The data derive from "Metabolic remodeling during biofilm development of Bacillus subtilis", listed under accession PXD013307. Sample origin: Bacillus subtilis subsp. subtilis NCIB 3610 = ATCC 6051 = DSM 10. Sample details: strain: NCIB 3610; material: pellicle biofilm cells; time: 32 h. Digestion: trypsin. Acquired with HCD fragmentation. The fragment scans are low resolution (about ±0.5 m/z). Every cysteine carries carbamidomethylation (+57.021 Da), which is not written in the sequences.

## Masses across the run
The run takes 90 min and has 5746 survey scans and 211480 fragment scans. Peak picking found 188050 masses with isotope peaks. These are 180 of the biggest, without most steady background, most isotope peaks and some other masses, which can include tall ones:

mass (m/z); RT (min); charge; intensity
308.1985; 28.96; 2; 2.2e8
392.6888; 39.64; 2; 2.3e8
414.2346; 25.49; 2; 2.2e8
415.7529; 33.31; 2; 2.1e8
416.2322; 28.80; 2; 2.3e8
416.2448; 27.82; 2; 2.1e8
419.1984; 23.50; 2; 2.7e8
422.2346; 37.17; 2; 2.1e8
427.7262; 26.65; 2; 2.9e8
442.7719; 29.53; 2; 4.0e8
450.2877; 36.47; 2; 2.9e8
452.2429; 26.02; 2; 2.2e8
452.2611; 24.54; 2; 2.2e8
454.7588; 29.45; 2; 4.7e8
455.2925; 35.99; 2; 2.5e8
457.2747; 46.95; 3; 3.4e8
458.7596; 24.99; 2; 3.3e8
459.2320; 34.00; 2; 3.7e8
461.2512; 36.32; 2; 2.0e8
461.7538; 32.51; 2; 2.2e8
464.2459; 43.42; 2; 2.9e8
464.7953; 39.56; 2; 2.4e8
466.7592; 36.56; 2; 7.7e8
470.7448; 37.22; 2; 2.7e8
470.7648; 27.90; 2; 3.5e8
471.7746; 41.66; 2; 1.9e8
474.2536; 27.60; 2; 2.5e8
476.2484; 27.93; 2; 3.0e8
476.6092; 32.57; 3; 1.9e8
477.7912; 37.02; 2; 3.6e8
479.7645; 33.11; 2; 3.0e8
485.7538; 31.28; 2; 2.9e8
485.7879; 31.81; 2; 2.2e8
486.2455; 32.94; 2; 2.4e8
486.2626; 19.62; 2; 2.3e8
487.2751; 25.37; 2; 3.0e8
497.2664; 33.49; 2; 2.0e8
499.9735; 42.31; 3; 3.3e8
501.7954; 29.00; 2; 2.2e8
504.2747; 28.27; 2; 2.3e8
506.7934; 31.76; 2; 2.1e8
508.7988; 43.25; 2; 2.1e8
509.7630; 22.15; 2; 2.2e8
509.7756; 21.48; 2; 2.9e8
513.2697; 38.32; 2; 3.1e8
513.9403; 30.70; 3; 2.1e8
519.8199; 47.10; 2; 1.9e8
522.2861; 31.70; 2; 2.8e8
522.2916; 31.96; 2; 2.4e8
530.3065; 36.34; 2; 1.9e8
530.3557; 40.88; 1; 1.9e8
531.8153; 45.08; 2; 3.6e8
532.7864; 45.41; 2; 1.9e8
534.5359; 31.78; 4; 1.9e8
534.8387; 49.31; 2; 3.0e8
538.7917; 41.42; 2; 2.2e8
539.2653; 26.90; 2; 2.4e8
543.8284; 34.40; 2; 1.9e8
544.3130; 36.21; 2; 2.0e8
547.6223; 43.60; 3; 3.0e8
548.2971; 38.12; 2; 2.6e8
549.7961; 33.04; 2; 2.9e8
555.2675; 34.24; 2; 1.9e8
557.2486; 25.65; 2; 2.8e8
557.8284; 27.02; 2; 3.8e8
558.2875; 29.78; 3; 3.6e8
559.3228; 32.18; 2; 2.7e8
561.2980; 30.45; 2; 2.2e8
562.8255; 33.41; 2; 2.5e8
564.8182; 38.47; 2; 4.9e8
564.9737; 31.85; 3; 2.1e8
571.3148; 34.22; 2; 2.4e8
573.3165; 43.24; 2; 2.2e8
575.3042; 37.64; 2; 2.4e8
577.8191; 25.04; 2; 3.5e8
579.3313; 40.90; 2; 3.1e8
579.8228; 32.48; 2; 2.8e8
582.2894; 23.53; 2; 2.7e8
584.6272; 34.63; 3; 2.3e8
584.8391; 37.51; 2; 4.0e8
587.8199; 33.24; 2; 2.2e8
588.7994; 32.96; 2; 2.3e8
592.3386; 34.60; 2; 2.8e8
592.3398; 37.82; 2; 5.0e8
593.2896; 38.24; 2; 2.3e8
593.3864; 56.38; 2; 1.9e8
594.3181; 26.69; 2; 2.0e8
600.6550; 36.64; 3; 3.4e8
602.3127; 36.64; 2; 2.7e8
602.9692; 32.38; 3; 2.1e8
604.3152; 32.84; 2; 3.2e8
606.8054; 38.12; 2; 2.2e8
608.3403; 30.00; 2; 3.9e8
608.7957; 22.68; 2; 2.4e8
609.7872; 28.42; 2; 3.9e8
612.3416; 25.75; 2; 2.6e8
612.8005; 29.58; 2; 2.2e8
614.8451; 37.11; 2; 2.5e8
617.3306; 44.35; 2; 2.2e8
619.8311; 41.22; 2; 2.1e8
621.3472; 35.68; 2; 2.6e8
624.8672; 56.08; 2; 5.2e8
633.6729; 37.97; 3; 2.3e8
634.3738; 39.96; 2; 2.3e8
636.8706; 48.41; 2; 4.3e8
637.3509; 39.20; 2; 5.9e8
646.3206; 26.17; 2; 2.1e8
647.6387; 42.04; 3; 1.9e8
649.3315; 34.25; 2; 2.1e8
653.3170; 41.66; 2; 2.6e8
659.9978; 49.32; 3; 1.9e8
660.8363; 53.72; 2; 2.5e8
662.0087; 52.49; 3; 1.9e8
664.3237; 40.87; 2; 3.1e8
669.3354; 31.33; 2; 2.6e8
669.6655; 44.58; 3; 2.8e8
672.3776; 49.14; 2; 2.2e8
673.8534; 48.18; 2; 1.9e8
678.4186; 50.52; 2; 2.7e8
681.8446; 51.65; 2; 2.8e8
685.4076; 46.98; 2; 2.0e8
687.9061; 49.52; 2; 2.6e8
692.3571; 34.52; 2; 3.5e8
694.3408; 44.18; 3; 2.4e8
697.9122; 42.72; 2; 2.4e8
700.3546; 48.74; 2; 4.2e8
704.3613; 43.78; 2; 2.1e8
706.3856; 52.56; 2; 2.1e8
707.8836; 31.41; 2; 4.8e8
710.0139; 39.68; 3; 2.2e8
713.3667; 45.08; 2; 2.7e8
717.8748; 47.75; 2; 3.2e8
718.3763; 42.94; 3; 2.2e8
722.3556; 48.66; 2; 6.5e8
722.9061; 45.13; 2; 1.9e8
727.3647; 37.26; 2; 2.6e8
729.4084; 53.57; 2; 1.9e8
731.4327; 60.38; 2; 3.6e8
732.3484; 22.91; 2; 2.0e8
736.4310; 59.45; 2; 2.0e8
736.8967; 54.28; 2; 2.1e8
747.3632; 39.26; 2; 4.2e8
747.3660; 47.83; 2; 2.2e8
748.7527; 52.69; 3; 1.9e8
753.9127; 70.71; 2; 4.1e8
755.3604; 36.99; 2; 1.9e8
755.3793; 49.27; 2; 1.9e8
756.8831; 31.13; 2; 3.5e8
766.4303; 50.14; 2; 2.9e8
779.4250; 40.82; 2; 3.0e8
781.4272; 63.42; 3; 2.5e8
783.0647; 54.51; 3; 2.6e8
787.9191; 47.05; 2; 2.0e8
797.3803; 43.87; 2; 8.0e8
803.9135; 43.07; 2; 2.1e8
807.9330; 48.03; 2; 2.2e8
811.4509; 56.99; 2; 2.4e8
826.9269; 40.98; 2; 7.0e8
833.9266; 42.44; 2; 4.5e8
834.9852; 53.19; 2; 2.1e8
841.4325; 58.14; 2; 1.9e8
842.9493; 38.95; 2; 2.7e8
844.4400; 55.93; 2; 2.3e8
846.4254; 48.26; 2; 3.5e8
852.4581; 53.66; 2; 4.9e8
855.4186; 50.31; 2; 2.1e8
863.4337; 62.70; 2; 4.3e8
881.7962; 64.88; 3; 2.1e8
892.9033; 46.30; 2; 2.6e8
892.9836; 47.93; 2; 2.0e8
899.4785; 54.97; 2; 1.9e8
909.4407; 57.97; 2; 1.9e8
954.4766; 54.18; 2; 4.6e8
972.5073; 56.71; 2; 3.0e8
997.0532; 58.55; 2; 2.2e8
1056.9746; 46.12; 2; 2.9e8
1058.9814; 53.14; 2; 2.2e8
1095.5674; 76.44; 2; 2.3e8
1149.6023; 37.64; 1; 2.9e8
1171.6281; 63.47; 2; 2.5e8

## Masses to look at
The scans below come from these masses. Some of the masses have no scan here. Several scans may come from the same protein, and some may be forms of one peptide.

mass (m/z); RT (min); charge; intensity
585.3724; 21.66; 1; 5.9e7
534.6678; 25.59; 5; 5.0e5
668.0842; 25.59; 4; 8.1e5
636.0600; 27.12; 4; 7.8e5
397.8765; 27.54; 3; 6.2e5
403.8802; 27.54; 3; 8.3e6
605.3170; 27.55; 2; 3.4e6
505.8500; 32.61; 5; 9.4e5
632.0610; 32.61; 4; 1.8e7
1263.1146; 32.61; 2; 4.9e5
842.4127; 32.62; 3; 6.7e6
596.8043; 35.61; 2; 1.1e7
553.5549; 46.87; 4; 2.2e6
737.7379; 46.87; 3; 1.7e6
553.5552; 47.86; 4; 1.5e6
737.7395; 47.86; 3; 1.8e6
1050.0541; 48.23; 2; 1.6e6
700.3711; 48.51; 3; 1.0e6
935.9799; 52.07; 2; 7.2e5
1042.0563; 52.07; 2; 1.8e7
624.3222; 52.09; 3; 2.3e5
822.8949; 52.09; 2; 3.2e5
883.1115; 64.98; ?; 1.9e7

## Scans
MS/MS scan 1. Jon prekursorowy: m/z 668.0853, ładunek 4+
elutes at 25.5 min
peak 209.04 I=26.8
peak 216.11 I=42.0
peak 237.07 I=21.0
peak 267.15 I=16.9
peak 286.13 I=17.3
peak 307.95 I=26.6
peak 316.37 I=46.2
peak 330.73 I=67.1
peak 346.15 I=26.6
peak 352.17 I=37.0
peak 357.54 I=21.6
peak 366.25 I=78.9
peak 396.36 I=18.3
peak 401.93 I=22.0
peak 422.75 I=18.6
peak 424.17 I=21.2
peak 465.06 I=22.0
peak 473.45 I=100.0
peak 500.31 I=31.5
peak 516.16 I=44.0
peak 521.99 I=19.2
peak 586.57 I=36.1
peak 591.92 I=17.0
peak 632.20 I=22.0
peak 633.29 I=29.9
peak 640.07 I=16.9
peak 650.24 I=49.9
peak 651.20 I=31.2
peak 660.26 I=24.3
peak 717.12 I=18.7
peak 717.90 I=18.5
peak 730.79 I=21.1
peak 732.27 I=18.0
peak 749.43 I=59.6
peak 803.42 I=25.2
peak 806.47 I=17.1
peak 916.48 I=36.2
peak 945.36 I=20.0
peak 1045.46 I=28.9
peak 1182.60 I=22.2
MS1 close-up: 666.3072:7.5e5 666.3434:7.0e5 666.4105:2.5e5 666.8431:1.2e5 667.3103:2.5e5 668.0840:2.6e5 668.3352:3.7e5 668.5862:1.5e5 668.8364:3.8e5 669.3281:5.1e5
Top hit: TNAHVHAVDINPAM[Oxidation]HEIAQEEAKK (0.99)
Protein: Uncharacterized protein YxbB (yxbB, P46326)
Peaks accounted for: 216.11 is b2 | 330.73 is b6(2+) | 346.15 is y3 | 366.25 is b7(2+) | 424.17 is b4 | 473.45 is b9(2+) | 500.31 is y13(3+) | 586.57 is b11(2+) | 591.92 is y10(2+) | 660.26 is b6 | 732.27 is y6 | 749.43 is y13(2+) | 803.42 is y7 | 806.47 is y14(2+) | 916.48 is y8 | 945.36 is b9 | 1045.46 is y9 | 1182.60 is y10

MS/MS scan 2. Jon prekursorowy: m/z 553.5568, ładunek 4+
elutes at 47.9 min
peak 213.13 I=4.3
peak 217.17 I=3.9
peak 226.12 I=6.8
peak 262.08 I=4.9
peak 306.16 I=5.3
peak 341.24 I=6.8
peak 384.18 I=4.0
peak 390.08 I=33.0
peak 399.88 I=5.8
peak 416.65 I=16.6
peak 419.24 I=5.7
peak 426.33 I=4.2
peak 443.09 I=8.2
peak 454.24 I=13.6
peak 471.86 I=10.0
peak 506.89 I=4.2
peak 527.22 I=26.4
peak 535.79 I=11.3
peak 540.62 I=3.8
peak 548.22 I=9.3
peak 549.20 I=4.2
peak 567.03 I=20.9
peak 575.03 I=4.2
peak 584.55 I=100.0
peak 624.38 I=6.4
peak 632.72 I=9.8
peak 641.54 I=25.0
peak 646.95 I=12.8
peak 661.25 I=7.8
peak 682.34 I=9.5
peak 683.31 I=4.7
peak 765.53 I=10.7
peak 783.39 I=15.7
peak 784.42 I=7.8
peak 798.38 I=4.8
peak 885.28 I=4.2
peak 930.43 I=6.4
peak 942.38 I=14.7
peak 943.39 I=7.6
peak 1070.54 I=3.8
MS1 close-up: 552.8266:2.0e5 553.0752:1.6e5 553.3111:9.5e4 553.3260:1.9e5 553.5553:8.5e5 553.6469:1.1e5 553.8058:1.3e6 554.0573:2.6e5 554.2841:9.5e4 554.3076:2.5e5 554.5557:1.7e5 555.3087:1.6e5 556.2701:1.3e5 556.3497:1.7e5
Top hit: KIVILDTFNPQGSHLEIMR (0.99)
Protein: Uncharacterized protein YxbB (yxbB, P46326)
Peaks accounted for: 306.16 is y2 | 341.24 is b3 | 390.08 is y10(3+) | 419.24 is y3 | 426.33 is a4 | 443.09 is y7(2+) | 454.24 is b4 | 471.86 is y8(2+) | 527.22 is y9-17(2+) or y9-18(2+) | 535.79 is y9(2+) | 548.22 is y4 | 549.20 is y4 iso1 | 584.55 is y10(2+) | 632.72 is y11-17(2+) or y11-18(2+) | 641.54 is y11(2+) | 661.25 is y5 | 682.34 is b6 | 683.31 is b6 iso1 | 765.53 is y13(2+) | 783.39 is b7 | 784.42 is b7 iso1 | 798.38 is y6 | 885.28 is y7 | 930.43 is b8 | 942.38 is y8 | 943.39 is y8 iso1 | 1070.54 is y9

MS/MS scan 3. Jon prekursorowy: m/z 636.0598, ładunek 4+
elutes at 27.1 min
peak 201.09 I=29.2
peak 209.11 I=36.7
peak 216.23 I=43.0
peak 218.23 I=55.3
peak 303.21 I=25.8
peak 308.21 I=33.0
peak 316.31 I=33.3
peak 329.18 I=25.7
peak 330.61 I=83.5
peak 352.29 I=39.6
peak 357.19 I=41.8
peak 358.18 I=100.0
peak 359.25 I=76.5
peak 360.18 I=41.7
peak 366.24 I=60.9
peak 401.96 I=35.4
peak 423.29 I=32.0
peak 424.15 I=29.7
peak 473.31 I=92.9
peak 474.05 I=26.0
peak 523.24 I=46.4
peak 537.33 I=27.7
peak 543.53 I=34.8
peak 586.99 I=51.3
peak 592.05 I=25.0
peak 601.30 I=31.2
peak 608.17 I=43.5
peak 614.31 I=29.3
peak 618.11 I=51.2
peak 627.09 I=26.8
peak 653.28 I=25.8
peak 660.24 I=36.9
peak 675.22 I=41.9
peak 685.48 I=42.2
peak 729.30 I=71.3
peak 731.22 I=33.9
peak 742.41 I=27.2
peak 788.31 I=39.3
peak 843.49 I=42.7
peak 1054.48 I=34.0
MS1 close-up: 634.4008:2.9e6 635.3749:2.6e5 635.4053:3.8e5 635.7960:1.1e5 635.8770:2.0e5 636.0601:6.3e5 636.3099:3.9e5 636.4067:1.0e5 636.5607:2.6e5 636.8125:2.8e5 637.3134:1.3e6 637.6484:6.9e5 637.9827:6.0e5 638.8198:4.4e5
Compared with scan 1, this peptide measures about 128.10 Da lighter. The peaks in common include that scan's b2, b6, b6(2+), b7(2+), b9(2+) and b11(2+). Moved by the same mass, divided by the ion's charge: scan 1's y3 to 218.23 (y2 here), y7 to 675.22 (y6 here), y8 to 788.31 (y7 here), y10 to 1054.48 (y9 here), y13(2+) to 685.48 (y12(2+) here).
Top hit: TNAHVHAVDINPAM[Oxidation]HEIAQEEAK (0.99)
Protein: Uncharacterized protein YxbB (yxbB, P46326)
Peaks accounted for: 201.09 is y2-17 | 216.23 is b2 | 218.23 is y2 | 329.18 is y3-18 | 330.61 is b6(2+) | 366.24 is b7(2+) | 473.31 is b9(2+) | 523.24 is b5 | 586.99 is b11(2+) | 660.24 is b6 | 675.22 is y6 | 685.48 is y12(2+) | 731.22 is b7 | 742.41 is y13(2+) | 788.31 is y7 | 1054.48 is y9

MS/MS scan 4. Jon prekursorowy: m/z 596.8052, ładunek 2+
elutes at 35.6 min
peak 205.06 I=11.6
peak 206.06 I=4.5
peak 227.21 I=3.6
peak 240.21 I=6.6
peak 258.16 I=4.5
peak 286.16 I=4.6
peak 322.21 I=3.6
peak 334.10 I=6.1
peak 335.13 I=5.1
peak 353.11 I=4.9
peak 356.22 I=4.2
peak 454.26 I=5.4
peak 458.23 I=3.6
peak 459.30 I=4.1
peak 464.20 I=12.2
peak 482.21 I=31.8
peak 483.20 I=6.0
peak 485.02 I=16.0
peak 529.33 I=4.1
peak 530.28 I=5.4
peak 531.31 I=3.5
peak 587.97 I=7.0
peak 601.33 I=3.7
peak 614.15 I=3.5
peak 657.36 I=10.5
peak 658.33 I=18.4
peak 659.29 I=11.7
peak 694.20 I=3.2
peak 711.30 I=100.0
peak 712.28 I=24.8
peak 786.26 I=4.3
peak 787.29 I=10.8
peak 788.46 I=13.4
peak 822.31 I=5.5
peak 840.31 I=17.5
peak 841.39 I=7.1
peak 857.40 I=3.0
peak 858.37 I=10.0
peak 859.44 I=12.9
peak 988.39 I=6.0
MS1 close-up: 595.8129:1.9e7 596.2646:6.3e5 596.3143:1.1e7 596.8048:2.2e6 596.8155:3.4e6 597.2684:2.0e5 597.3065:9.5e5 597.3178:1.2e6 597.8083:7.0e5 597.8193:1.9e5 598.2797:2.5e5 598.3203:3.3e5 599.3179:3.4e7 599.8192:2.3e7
Top hit: [Gln->pyro-Glu]-QIKEPEYFR (0.99)
Protein: Uncharacterized protein YxbB (yxbB, P46326)
Peaks accounted for: 322.21 is y2 | 353.11 is b3 | 356.22 is y5(2+) | 454.26 is a4 | 464.20 is b4-18 | 482.21 is b4 | 483.20 is b4 iso1 | 485.02 is y7(2+) or y3 | 614.15 is y4 | 694.20 is y5-17 | 711.30 is y5 | 712.28 is y5 iso1 | 822.31 is y6-18 | 840.31 is y6 | 841.39 is y6 iso1

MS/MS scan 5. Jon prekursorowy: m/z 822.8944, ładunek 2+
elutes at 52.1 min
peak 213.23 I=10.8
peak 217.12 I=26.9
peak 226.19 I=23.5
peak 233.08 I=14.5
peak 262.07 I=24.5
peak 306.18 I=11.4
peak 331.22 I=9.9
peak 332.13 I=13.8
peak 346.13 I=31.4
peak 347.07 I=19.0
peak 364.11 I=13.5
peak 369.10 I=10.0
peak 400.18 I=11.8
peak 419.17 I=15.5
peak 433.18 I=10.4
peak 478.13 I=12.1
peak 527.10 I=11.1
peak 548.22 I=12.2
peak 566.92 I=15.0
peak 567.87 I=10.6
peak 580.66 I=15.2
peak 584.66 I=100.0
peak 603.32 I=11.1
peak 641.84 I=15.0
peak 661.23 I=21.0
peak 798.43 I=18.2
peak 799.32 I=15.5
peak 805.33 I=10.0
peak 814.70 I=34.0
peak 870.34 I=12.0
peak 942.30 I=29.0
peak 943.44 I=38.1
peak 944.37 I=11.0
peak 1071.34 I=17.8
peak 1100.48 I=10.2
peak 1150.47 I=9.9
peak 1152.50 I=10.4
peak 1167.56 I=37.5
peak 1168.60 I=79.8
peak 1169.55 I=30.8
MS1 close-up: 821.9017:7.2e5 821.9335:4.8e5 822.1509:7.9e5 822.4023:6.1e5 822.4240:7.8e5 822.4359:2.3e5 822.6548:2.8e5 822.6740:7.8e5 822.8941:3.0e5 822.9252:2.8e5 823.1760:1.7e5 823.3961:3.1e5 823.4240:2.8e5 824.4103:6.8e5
Compared with scan 2, this peptide measures about 566.42 Da lighter. Shared peaks include that scan's y2, y3, y4, y5, y6, y8 and y10(2+). Moved by the same mass: that scan's b7 to 217.12 (b2 here), b8 to 364.11 (b3 here).
Top hit: DTFNPQGSHLEIMR (0.99)
Protein: Uncharacterized protein YxbB (yxbB, P46326)
Peaks accounted for: 217.12 is b2 | 306.18 is y2 | 346.13 is b3-18 | 364.11 is b3 | 419.17 is y3 | 478.13 is b4 | 548.22 is y4 | 584.66 is y10(2+) | 661.23 is y5 | 798.43 is y6 | 814.70 is p-17(2+) | 942.30 is y8 | 1150.47 is y10-17 | 1167.56 is y10

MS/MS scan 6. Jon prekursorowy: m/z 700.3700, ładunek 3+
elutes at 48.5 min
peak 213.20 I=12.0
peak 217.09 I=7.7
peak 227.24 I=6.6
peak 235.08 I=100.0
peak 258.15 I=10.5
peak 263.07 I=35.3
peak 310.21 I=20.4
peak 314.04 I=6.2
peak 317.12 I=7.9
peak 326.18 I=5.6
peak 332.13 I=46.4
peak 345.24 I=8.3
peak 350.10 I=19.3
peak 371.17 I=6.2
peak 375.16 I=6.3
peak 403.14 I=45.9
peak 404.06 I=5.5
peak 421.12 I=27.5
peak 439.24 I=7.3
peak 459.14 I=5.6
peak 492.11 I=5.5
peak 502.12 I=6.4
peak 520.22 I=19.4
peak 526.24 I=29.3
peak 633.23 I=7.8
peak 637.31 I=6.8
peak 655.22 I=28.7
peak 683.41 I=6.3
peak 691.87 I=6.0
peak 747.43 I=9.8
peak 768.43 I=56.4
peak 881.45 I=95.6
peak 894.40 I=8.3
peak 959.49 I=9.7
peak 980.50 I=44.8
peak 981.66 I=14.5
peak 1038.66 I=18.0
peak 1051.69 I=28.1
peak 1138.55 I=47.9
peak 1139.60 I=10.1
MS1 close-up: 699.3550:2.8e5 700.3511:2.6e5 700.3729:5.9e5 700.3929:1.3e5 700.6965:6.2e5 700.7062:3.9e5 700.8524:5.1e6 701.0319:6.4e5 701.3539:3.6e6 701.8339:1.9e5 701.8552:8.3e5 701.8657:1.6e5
Top hit: IVILDTFNPQGSHLEIM[Oxidation]R (0.85)
Protein: Uncharacterized protein YxbB (yxbB, P46326)
Peaks accounted for: 213.20 is b2 | 326.18 is b3 | 439.24 is b4 | 526.24 is a5 | 637.31 is b6-18 | 655.22 is b6 | 768.43 is b14(2+)

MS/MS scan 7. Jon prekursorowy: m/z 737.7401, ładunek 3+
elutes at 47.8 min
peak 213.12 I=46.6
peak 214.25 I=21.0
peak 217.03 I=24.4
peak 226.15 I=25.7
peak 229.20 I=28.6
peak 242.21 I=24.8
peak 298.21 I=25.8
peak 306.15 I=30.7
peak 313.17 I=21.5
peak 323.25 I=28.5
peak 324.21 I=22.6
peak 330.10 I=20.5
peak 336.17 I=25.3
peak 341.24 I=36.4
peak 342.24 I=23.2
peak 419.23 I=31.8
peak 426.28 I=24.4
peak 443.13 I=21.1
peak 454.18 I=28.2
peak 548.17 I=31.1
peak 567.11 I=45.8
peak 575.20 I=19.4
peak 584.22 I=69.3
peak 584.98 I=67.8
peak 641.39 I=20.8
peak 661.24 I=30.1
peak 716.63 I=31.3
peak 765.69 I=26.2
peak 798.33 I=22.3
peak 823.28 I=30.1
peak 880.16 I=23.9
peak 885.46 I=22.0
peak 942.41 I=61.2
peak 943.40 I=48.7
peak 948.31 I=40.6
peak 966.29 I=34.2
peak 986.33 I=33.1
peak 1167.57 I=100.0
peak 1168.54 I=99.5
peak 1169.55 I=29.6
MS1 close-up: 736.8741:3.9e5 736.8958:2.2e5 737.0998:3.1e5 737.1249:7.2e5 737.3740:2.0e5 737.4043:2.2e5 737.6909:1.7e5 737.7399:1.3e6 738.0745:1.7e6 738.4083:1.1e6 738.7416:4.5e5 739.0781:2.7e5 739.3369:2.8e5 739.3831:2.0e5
Same neutral mass as scan 2, in a different charge state and at about the same time. Shared peaks include scan 2's y5, y6, y7, y7(2+), y8, y10(2+), y11(2+) and y13(2+).
Top hit: KIVILDTFNPQGSHLEIMR (0.99)
Protein: Uncharacterized protein YxbB (yxbB, P46326)
Peaks accounted for: 242.21 is b2 | 306.15 is y2 | 313.17 is a3 | 323.25 is b3-18 | 341.24 is b3 | 419.23 is y3 | 426.28 is a4 | 443.13 is y7(2+) | 454.18 is b4 | 548.17 is y4 | 567.11 is b5 | 575.20 is y10-18(2+) | 584.22 is y10(2+) | 641.39 is y11(2+) | 661.24 is y5 | 765.69 is y13(2+) | 798.33 is y6 | 823.28 is y14(2+) | 885.46 is y7 | 942.41 is y8 | 1167.57 is y10

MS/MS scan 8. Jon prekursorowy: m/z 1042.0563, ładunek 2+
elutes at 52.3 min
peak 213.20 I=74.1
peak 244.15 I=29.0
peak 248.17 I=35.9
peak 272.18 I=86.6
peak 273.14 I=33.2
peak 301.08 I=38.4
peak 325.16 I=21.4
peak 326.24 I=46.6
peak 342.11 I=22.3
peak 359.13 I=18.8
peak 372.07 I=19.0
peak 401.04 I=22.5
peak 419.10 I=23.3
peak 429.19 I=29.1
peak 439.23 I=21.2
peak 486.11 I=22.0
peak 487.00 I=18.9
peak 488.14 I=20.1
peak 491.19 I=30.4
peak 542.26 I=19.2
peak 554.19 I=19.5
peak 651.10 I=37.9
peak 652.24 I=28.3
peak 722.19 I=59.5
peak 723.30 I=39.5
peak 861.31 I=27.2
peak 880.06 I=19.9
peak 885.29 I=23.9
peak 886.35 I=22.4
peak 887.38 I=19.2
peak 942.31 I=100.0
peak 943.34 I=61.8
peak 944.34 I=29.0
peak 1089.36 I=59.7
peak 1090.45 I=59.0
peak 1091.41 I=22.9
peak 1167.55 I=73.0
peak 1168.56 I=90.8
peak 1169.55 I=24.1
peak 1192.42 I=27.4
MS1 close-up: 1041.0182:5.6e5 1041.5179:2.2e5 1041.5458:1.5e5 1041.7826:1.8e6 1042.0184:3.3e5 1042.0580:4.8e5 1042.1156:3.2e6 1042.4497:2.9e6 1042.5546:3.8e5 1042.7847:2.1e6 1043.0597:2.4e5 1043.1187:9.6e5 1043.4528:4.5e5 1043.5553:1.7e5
Compared with scan 6, this peptide measures about 15.99 Da lighter. The peaks in common include that scan's b2, b3 and b4.
Top hit: IVILDTFNPQGSHLEIMR (0.90)
Protein: Uncharacterized protein YxbB (yxbB, P46326)
Peaks accounted for: 213.20 is b2 | 326.24 is b3 | 401.04 is y3-18 | 419.10 is y3 | 439.23 is b4 | 554.19 is b5 | 885.29 is y7 | 942.31 is y8 | 943.34 is y8 iso1 | 1167.55 is y10

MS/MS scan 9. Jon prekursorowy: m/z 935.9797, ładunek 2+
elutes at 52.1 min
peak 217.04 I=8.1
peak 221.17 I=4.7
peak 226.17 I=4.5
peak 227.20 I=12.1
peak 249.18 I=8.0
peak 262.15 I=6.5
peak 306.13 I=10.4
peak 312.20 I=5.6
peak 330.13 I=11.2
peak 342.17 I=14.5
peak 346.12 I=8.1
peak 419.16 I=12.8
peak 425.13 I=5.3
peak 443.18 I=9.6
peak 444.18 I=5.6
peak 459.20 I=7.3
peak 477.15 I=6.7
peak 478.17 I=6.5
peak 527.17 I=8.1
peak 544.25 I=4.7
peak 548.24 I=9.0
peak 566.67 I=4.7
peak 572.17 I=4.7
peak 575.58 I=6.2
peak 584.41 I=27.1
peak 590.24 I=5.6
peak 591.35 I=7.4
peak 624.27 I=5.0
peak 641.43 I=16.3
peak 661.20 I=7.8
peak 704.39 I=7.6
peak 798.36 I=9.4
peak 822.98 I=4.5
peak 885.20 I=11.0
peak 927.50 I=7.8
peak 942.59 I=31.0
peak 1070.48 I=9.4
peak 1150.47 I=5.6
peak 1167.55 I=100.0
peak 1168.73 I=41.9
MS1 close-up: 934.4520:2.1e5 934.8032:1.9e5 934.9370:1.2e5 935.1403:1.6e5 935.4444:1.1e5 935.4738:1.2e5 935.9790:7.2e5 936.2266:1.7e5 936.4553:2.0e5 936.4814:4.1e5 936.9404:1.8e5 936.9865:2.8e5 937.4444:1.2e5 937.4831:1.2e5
Against scan 8, the neutral mass is about 212.15 Da lighter. The two peak together, so the shorter may have broken off the longer in the ion source. Shared peaks include that scan's y3, y8 and y10. Shifted by that mass: scan 8's b4 to 227.20 (b2 here), b5 to 342.17 (b3 here).
Top hit: ILDTFNPQGSHLEIMR (0.99)
Protein: Uncharacterized protein YxbB (yxbB, P46326)
Peaks accounted for: 227.20 is b2 | 306.13 is y2 | 342.17 is b3 | 419.16 is y3 | 425.13 is b4-18 | 443.18 is b4 | 548.24 is y4 | 572.17 is b5-18 | 584.41 is y10(2+) | 590.24 is b5 | 641.43 is y11(2+) | 661.20 is y5 | 704.39 is b6 | 798.36 is y6 | 822.98 is y14(2+) | 942.59 is y8 | 1070.48 is y9 | 1150.47 is y10-17 | 1167.55 is y10 | 1168.73 is y10 iso1

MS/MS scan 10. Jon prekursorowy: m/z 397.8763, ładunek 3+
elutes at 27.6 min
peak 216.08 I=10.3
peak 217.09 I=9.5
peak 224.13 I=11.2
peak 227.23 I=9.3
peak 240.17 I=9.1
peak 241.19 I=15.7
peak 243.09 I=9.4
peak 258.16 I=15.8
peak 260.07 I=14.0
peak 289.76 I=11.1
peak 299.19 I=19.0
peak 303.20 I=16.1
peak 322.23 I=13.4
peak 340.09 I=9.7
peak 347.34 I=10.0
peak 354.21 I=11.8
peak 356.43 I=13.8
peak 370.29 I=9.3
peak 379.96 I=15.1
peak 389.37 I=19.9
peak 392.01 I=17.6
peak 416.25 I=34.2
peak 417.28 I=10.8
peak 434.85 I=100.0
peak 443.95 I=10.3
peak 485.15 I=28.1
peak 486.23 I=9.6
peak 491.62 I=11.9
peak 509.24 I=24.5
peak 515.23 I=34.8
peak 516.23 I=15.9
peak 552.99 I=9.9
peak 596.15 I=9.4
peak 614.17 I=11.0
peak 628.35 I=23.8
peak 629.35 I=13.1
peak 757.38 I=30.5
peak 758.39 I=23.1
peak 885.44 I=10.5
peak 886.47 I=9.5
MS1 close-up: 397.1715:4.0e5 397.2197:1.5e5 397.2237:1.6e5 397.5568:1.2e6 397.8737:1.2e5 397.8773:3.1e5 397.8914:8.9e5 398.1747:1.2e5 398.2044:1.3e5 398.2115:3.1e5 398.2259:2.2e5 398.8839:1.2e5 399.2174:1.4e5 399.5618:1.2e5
Compared with scan 4, this peptide measures about 0.99 Da lighter. Recurring here: that scan's y2, y4 and y5(2+).
Top hit: QIKE[Dehydrated]PEYFR (0.75); else QIKEPE[Dehydrated]YFR (0.15)
Positional isomers that this scan does not fully resolve.
Protein: Uncharacterized protein YxbB (yxbB, P46326)
Peaks accounted for (top candidate): 224.13 is b2-18 | 241.19 is b4(2+) | 243.09 is y3(2+) | 289.76 is b5(2+) | 322.23 is y2 | 354.21 is b6(2+) | 356.43 is y5(2+) | 370.29 is b3 | 392.01 is p-18(3+) | 485.15 is y3 | 486.23 is y3 iso1 | 509.24 is b8(2+) | 614.17 is y4

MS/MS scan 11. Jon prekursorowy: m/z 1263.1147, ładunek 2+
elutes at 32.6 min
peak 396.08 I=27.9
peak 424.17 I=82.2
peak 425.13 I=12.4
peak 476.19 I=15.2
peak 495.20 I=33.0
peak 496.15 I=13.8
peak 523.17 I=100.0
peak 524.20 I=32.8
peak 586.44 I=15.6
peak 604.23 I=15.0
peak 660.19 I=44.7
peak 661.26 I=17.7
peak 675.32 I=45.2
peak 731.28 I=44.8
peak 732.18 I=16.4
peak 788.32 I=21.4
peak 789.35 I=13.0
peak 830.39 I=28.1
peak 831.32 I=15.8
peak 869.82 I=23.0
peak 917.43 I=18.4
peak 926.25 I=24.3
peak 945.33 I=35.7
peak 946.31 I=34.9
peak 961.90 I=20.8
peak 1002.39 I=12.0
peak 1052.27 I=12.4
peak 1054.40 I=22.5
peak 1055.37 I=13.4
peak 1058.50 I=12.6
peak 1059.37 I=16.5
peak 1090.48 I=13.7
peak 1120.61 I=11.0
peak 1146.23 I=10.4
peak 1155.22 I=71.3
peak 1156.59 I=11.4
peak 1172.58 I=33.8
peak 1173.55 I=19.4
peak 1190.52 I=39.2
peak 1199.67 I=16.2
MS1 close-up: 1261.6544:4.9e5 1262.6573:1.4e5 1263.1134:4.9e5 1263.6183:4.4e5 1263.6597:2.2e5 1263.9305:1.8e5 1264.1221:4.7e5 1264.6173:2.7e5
Relative to scan 3, this peptide measures about 16.00 Da lighter. The peaks in common include that scan's b5, b6, b7, y6, y7 and y9.
Top hit: TNAHVHAVDINPAMHEIAQEEAK (0.99)
Protein: Uncharacterized protein YxbB (yxbB, P46326)
Peaks accounted for: 396.08 is a4 | 424.17 is b4 | 425.13 is b4 iso1 | 476.19 is y4 | 495.20 is a5 | 523.17 is b5 | 524.20 is b5 iso1 | 604.23 is y5 | 660.19 is b6 | 661.26 is b6 iso1 | 675.32 is y6 | 731.28 is b7 | 732.18 is b7 iso1 | 788.32 is y7 | 789.35 is y7 iso1 | 830.39 is b8 | 831.32 is b8 iso1 | 917.43 is y8 | 945.33 is b9 | 1002.39 is y18(2+) | 1054.40 is y9 | 1055.37 is y9 iso1 | 1058.50 is b10 | 1172.58 is b11 | 1173.55 is b11 iso1

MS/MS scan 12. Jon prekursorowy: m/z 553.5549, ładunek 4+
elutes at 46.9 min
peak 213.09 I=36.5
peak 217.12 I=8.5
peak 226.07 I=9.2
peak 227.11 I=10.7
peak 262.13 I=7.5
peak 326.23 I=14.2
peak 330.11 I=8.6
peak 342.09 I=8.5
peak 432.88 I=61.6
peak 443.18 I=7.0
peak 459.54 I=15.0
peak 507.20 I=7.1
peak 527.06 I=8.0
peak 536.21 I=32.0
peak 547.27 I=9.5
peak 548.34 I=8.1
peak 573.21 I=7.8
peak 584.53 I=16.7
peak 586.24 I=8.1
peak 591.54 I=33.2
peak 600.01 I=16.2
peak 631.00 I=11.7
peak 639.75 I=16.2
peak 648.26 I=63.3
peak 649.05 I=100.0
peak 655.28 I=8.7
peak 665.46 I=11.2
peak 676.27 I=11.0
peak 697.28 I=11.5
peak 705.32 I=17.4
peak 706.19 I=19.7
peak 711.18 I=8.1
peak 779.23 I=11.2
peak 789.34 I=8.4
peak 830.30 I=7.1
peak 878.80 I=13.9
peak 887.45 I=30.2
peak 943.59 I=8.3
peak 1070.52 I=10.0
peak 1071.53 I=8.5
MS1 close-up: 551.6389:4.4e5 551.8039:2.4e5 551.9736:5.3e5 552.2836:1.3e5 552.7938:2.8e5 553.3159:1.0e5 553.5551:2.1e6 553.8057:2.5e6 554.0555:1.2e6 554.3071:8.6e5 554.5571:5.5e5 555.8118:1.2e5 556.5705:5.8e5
Relative to scan 8, this peptide measures about 128.09 Da heavier. Recurring here: scan 8's b2 and b3. Shifted by that mass: that scan's y3 to 547.27 (y4 here), y8 to 1070.52 (y9 here).
Top hit: IVILDTFNPQGSHLEIMRK (0.99)
Protein: Uncharacterized protein YxbB (yxbB, P46326)
Peaks accounted for: 213.09 is b2 | 326.23 is b3 | 432.88 is y11(3+) | 536.21 is y9(2+) | 547.27 is y4 | 591.54 is y15(3+) | 600.01 is b11(2+) or y10(2+) | 639.75 is y11-17(2+) or y11-18(2+) | 648.26 is y11(2+) | 655.28 is b6 | 676.27 is y5 | 705.32 is y12(2+) | 779.23 is y13(2+) | 789.34 is y6 | 943.59 is y16(2+) | 1070.52 is y9 | 1071.53 is y9 iso1

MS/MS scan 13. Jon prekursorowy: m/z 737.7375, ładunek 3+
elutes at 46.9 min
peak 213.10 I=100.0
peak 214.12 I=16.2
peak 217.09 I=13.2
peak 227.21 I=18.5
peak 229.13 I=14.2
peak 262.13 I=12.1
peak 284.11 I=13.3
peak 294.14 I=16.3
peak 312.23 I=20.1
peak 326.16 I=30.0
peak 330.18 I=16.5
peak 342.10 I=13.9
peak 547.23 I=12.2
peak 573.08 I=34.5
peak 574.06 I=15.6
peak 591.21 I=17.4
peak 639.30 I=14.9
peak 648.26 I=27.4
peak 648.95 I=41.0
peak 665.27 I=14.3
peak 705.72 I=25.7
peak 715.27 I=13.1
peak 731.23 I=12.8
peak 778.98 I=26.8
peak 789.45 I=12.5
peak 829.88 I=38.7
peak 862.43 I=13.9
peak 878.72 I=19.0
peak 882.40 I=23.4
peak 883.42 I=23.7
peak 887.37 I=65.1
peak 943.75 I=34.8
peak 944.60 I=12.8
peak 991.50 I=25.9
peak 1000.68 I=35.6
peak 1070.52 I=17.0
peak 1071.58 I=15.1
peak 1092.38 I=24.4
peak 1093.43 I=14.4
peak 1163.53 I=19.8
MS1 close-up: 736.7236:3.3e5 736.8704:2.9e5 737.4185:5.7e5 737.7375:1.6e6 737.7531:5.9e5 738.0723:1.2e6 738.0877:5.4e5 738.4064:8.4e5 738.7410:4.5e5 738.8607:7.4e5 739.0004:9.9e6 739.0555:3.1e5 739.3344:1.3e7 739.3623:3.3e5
The same neutral mass as scan 12, at another charge and at about the same time. Shared peaks include that scan's b3, y4, y6, y9, y11(2+), y12(2+), y13(2+) and y16(2+).
Top hit: IVILDTFNPQGSHLEIMRK (0.99)
Protein: Uncharacterized protein YxbB (yxbB, P46326)
Peaks accounted for: 213.10 is b2 | 326.16 is b3 | 547.23 is y4 | 639.30 is y11-18(2+) | 648.26 is y11(2+) | 705.72 is y12(2+) | 778.98 is y13(2+) | 789.45 is y6 | 829.88 is y14(2+) | 887.37 is y15(2+) | 943.75 is y16(2+) | 1070.52 is y9

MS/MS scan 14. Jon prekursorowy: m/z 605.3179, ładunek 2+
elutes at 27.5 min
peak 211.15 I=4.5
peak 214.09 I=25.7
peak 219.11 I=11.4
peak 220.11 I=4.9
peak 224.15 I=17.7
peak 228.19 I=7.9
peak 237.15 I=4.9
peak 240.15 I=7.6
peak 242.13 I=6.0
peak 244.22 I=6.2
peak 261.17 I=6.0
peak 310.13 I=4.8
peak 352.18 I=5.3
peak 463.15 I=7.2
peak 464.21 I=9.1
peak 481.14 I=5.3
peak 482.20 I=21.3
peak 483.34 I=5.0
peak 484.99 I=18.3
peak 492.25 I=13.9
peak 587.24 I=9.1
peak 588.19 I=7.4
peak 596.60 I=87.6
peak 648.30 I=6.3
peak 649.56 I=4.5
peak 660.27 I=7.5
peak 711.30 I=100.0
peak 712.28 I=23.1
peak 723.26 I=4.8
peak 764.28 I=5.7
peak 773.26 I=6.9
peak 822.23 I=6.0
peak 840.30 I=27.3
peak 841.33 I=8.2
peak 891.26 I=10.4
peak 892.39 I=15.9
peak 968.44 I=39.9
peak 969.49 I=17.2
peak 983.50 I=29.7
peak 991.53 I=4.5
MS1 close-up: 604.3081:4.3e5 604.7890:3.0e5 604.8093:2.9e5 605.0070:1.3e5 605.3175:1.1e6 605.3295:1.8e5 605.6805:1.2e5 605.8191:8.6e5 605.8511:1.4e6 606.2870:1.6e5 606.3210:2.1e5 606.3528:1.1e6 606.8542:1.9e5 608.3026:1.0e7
Top hit: QIKEPEYFR (0.99)
Protein: Uncharacterized protein YxbB (yxbB, P46326)
Peaks accounted for: 214.09 is a2 | 224.15 is b2-18 | 242.13 is b2 | 352.18 is b3-18 | 481.14 is b4-18 | 482.20 is b4-17 | 483.34 is b4-17 iso1 | 484.99 is y7(2+) | 596.60 is p-18(2+) | 711.30 is y5 | 712.28 is y5 iso1 | 840.30 is y6 | 841.33 is y6 iso1 | 968.44 is y7 | 969.49 is y7 iso1

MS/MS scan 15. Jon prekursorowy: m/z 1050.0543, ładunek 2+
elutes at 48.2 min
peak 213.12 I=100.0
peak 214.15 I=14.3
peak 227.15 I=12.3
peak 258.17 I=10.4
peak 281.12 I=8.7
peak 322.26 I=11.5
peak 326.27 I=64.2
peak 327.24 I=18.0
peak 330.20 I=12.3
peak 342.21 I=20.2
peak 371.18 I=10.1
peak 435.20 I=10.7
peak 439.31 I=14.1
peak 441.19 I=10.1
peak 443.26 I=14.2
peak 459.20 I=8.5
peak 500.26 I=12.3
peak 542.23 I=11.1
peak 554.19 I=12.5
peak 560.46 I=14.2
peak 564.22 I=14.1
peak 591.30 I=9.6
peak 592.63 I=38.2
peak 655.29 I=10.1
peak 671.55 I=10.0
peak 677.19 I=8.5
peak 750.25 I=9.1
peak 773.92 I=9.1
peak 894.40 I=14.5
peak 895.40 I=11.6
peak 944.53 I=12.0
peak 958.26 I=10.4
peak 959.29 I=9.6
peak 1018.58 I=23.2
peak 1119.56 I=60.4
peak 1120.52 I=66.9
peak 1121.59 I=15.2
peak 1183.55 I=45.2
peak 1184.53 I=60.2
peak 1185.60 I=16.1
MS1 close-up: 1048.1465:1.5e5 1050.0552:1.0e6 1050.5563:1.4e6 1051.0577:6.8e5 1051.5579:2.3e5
Same neutral mass as scan 6, at another charge and at about the same time. Recurring here: scan 6's b2, b3, b4 and b6.
Top hit: IVILDTFNPQGSHLEIM[Oxidation]R (0.99)
Protein: Uncharacterized protein YxbB (yxbB, P46326)
Peaks accounted for: 213.12 is b2 | 322.26 is y2 | 326.27 is b3 | 435.20 is y3 | 439.31 is b4 | 554.19 is b5 | 564.22 is y4 | 592.63 is y10(2+) | 655.29 is b6 | 677.19 is y5 | 1183.55 is y10

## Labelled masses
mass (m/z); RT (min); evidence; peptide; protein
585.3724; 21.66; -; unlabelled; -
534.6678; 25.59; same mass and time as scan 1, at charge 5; TNAHVHAVDINPAM[Oxidation]HEIAQEEAKK; yxbB
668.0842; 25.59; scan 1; TNAHVHAVDINPAM[Oxidation]HEIAQEEAKK; yxbB
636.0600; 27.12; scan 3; TNAHVHAVDINPAM[Oxidation]HEIAQEEAK; yxbB
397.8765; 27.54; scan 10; QIKE[Dehydrated]PEYFR (site uncertain); yxbB
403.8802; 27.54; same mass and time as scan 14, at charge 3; QIKEPEYFR; yxbB
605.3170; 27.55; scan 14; QIKEPEYFR; yxbB
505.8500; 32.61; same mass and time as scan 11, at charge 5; TNAHVHAVDINPAMHEIAQEEAK; yxbB
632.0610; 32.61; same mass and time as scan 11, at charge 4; TNAHVHAVDINPAMHEIAQEEAK; yxbB
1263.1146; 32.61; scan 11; TNAHVHAVDINPAMHEIAQEEAK; yxbB
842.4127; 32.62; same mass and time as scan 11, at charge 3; TNAHVHAVDINPAMHEIAQEEAK; yxbB
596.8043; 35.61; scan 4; [Gln->pyro-Glu]-QIKEPEYFR; yxbB
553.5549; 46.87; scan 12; IVILDTFNPQGSHLEIMRK; yxbB
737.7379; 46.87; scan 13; IVILDTFNPQGSHLEIMRK; yxbB
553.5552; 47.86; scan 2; KIVILDTFNPQGSHLEIMR; yxbB
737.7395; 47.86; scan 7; KIVILDTFNPQGSHLEIMR; yxbB
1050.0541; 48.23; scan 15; IVILDTFNPQGSHLEIM[Oxidation]R; yxbB
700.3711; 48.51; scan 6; IVILDTFNPQGSHLEIM[Oxidation]R; yxbB
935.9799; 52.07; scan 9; ILDTFNPQGSHLEIMR; yxbB
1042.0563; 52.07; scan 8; IVILDTFNPQGSHLEIMR; yxbB
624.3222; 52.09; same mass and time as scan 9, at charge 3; ILDTFNPQGSHLEIMR; yxbB
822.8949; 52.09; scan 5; DTFNPQGSHLEIMR; yxbB
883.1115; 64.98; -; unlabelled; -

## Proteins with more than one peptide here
- Scans 1, 2, 3, 4, 5, 6, 7, 8, 9, 10, 11, 12, 13, 14 and 15: 8 peptides of Uncharacterized protein YxbB (yxbB, P46326). These scans cover residues 58-81 and 136-164 of its 244 residues.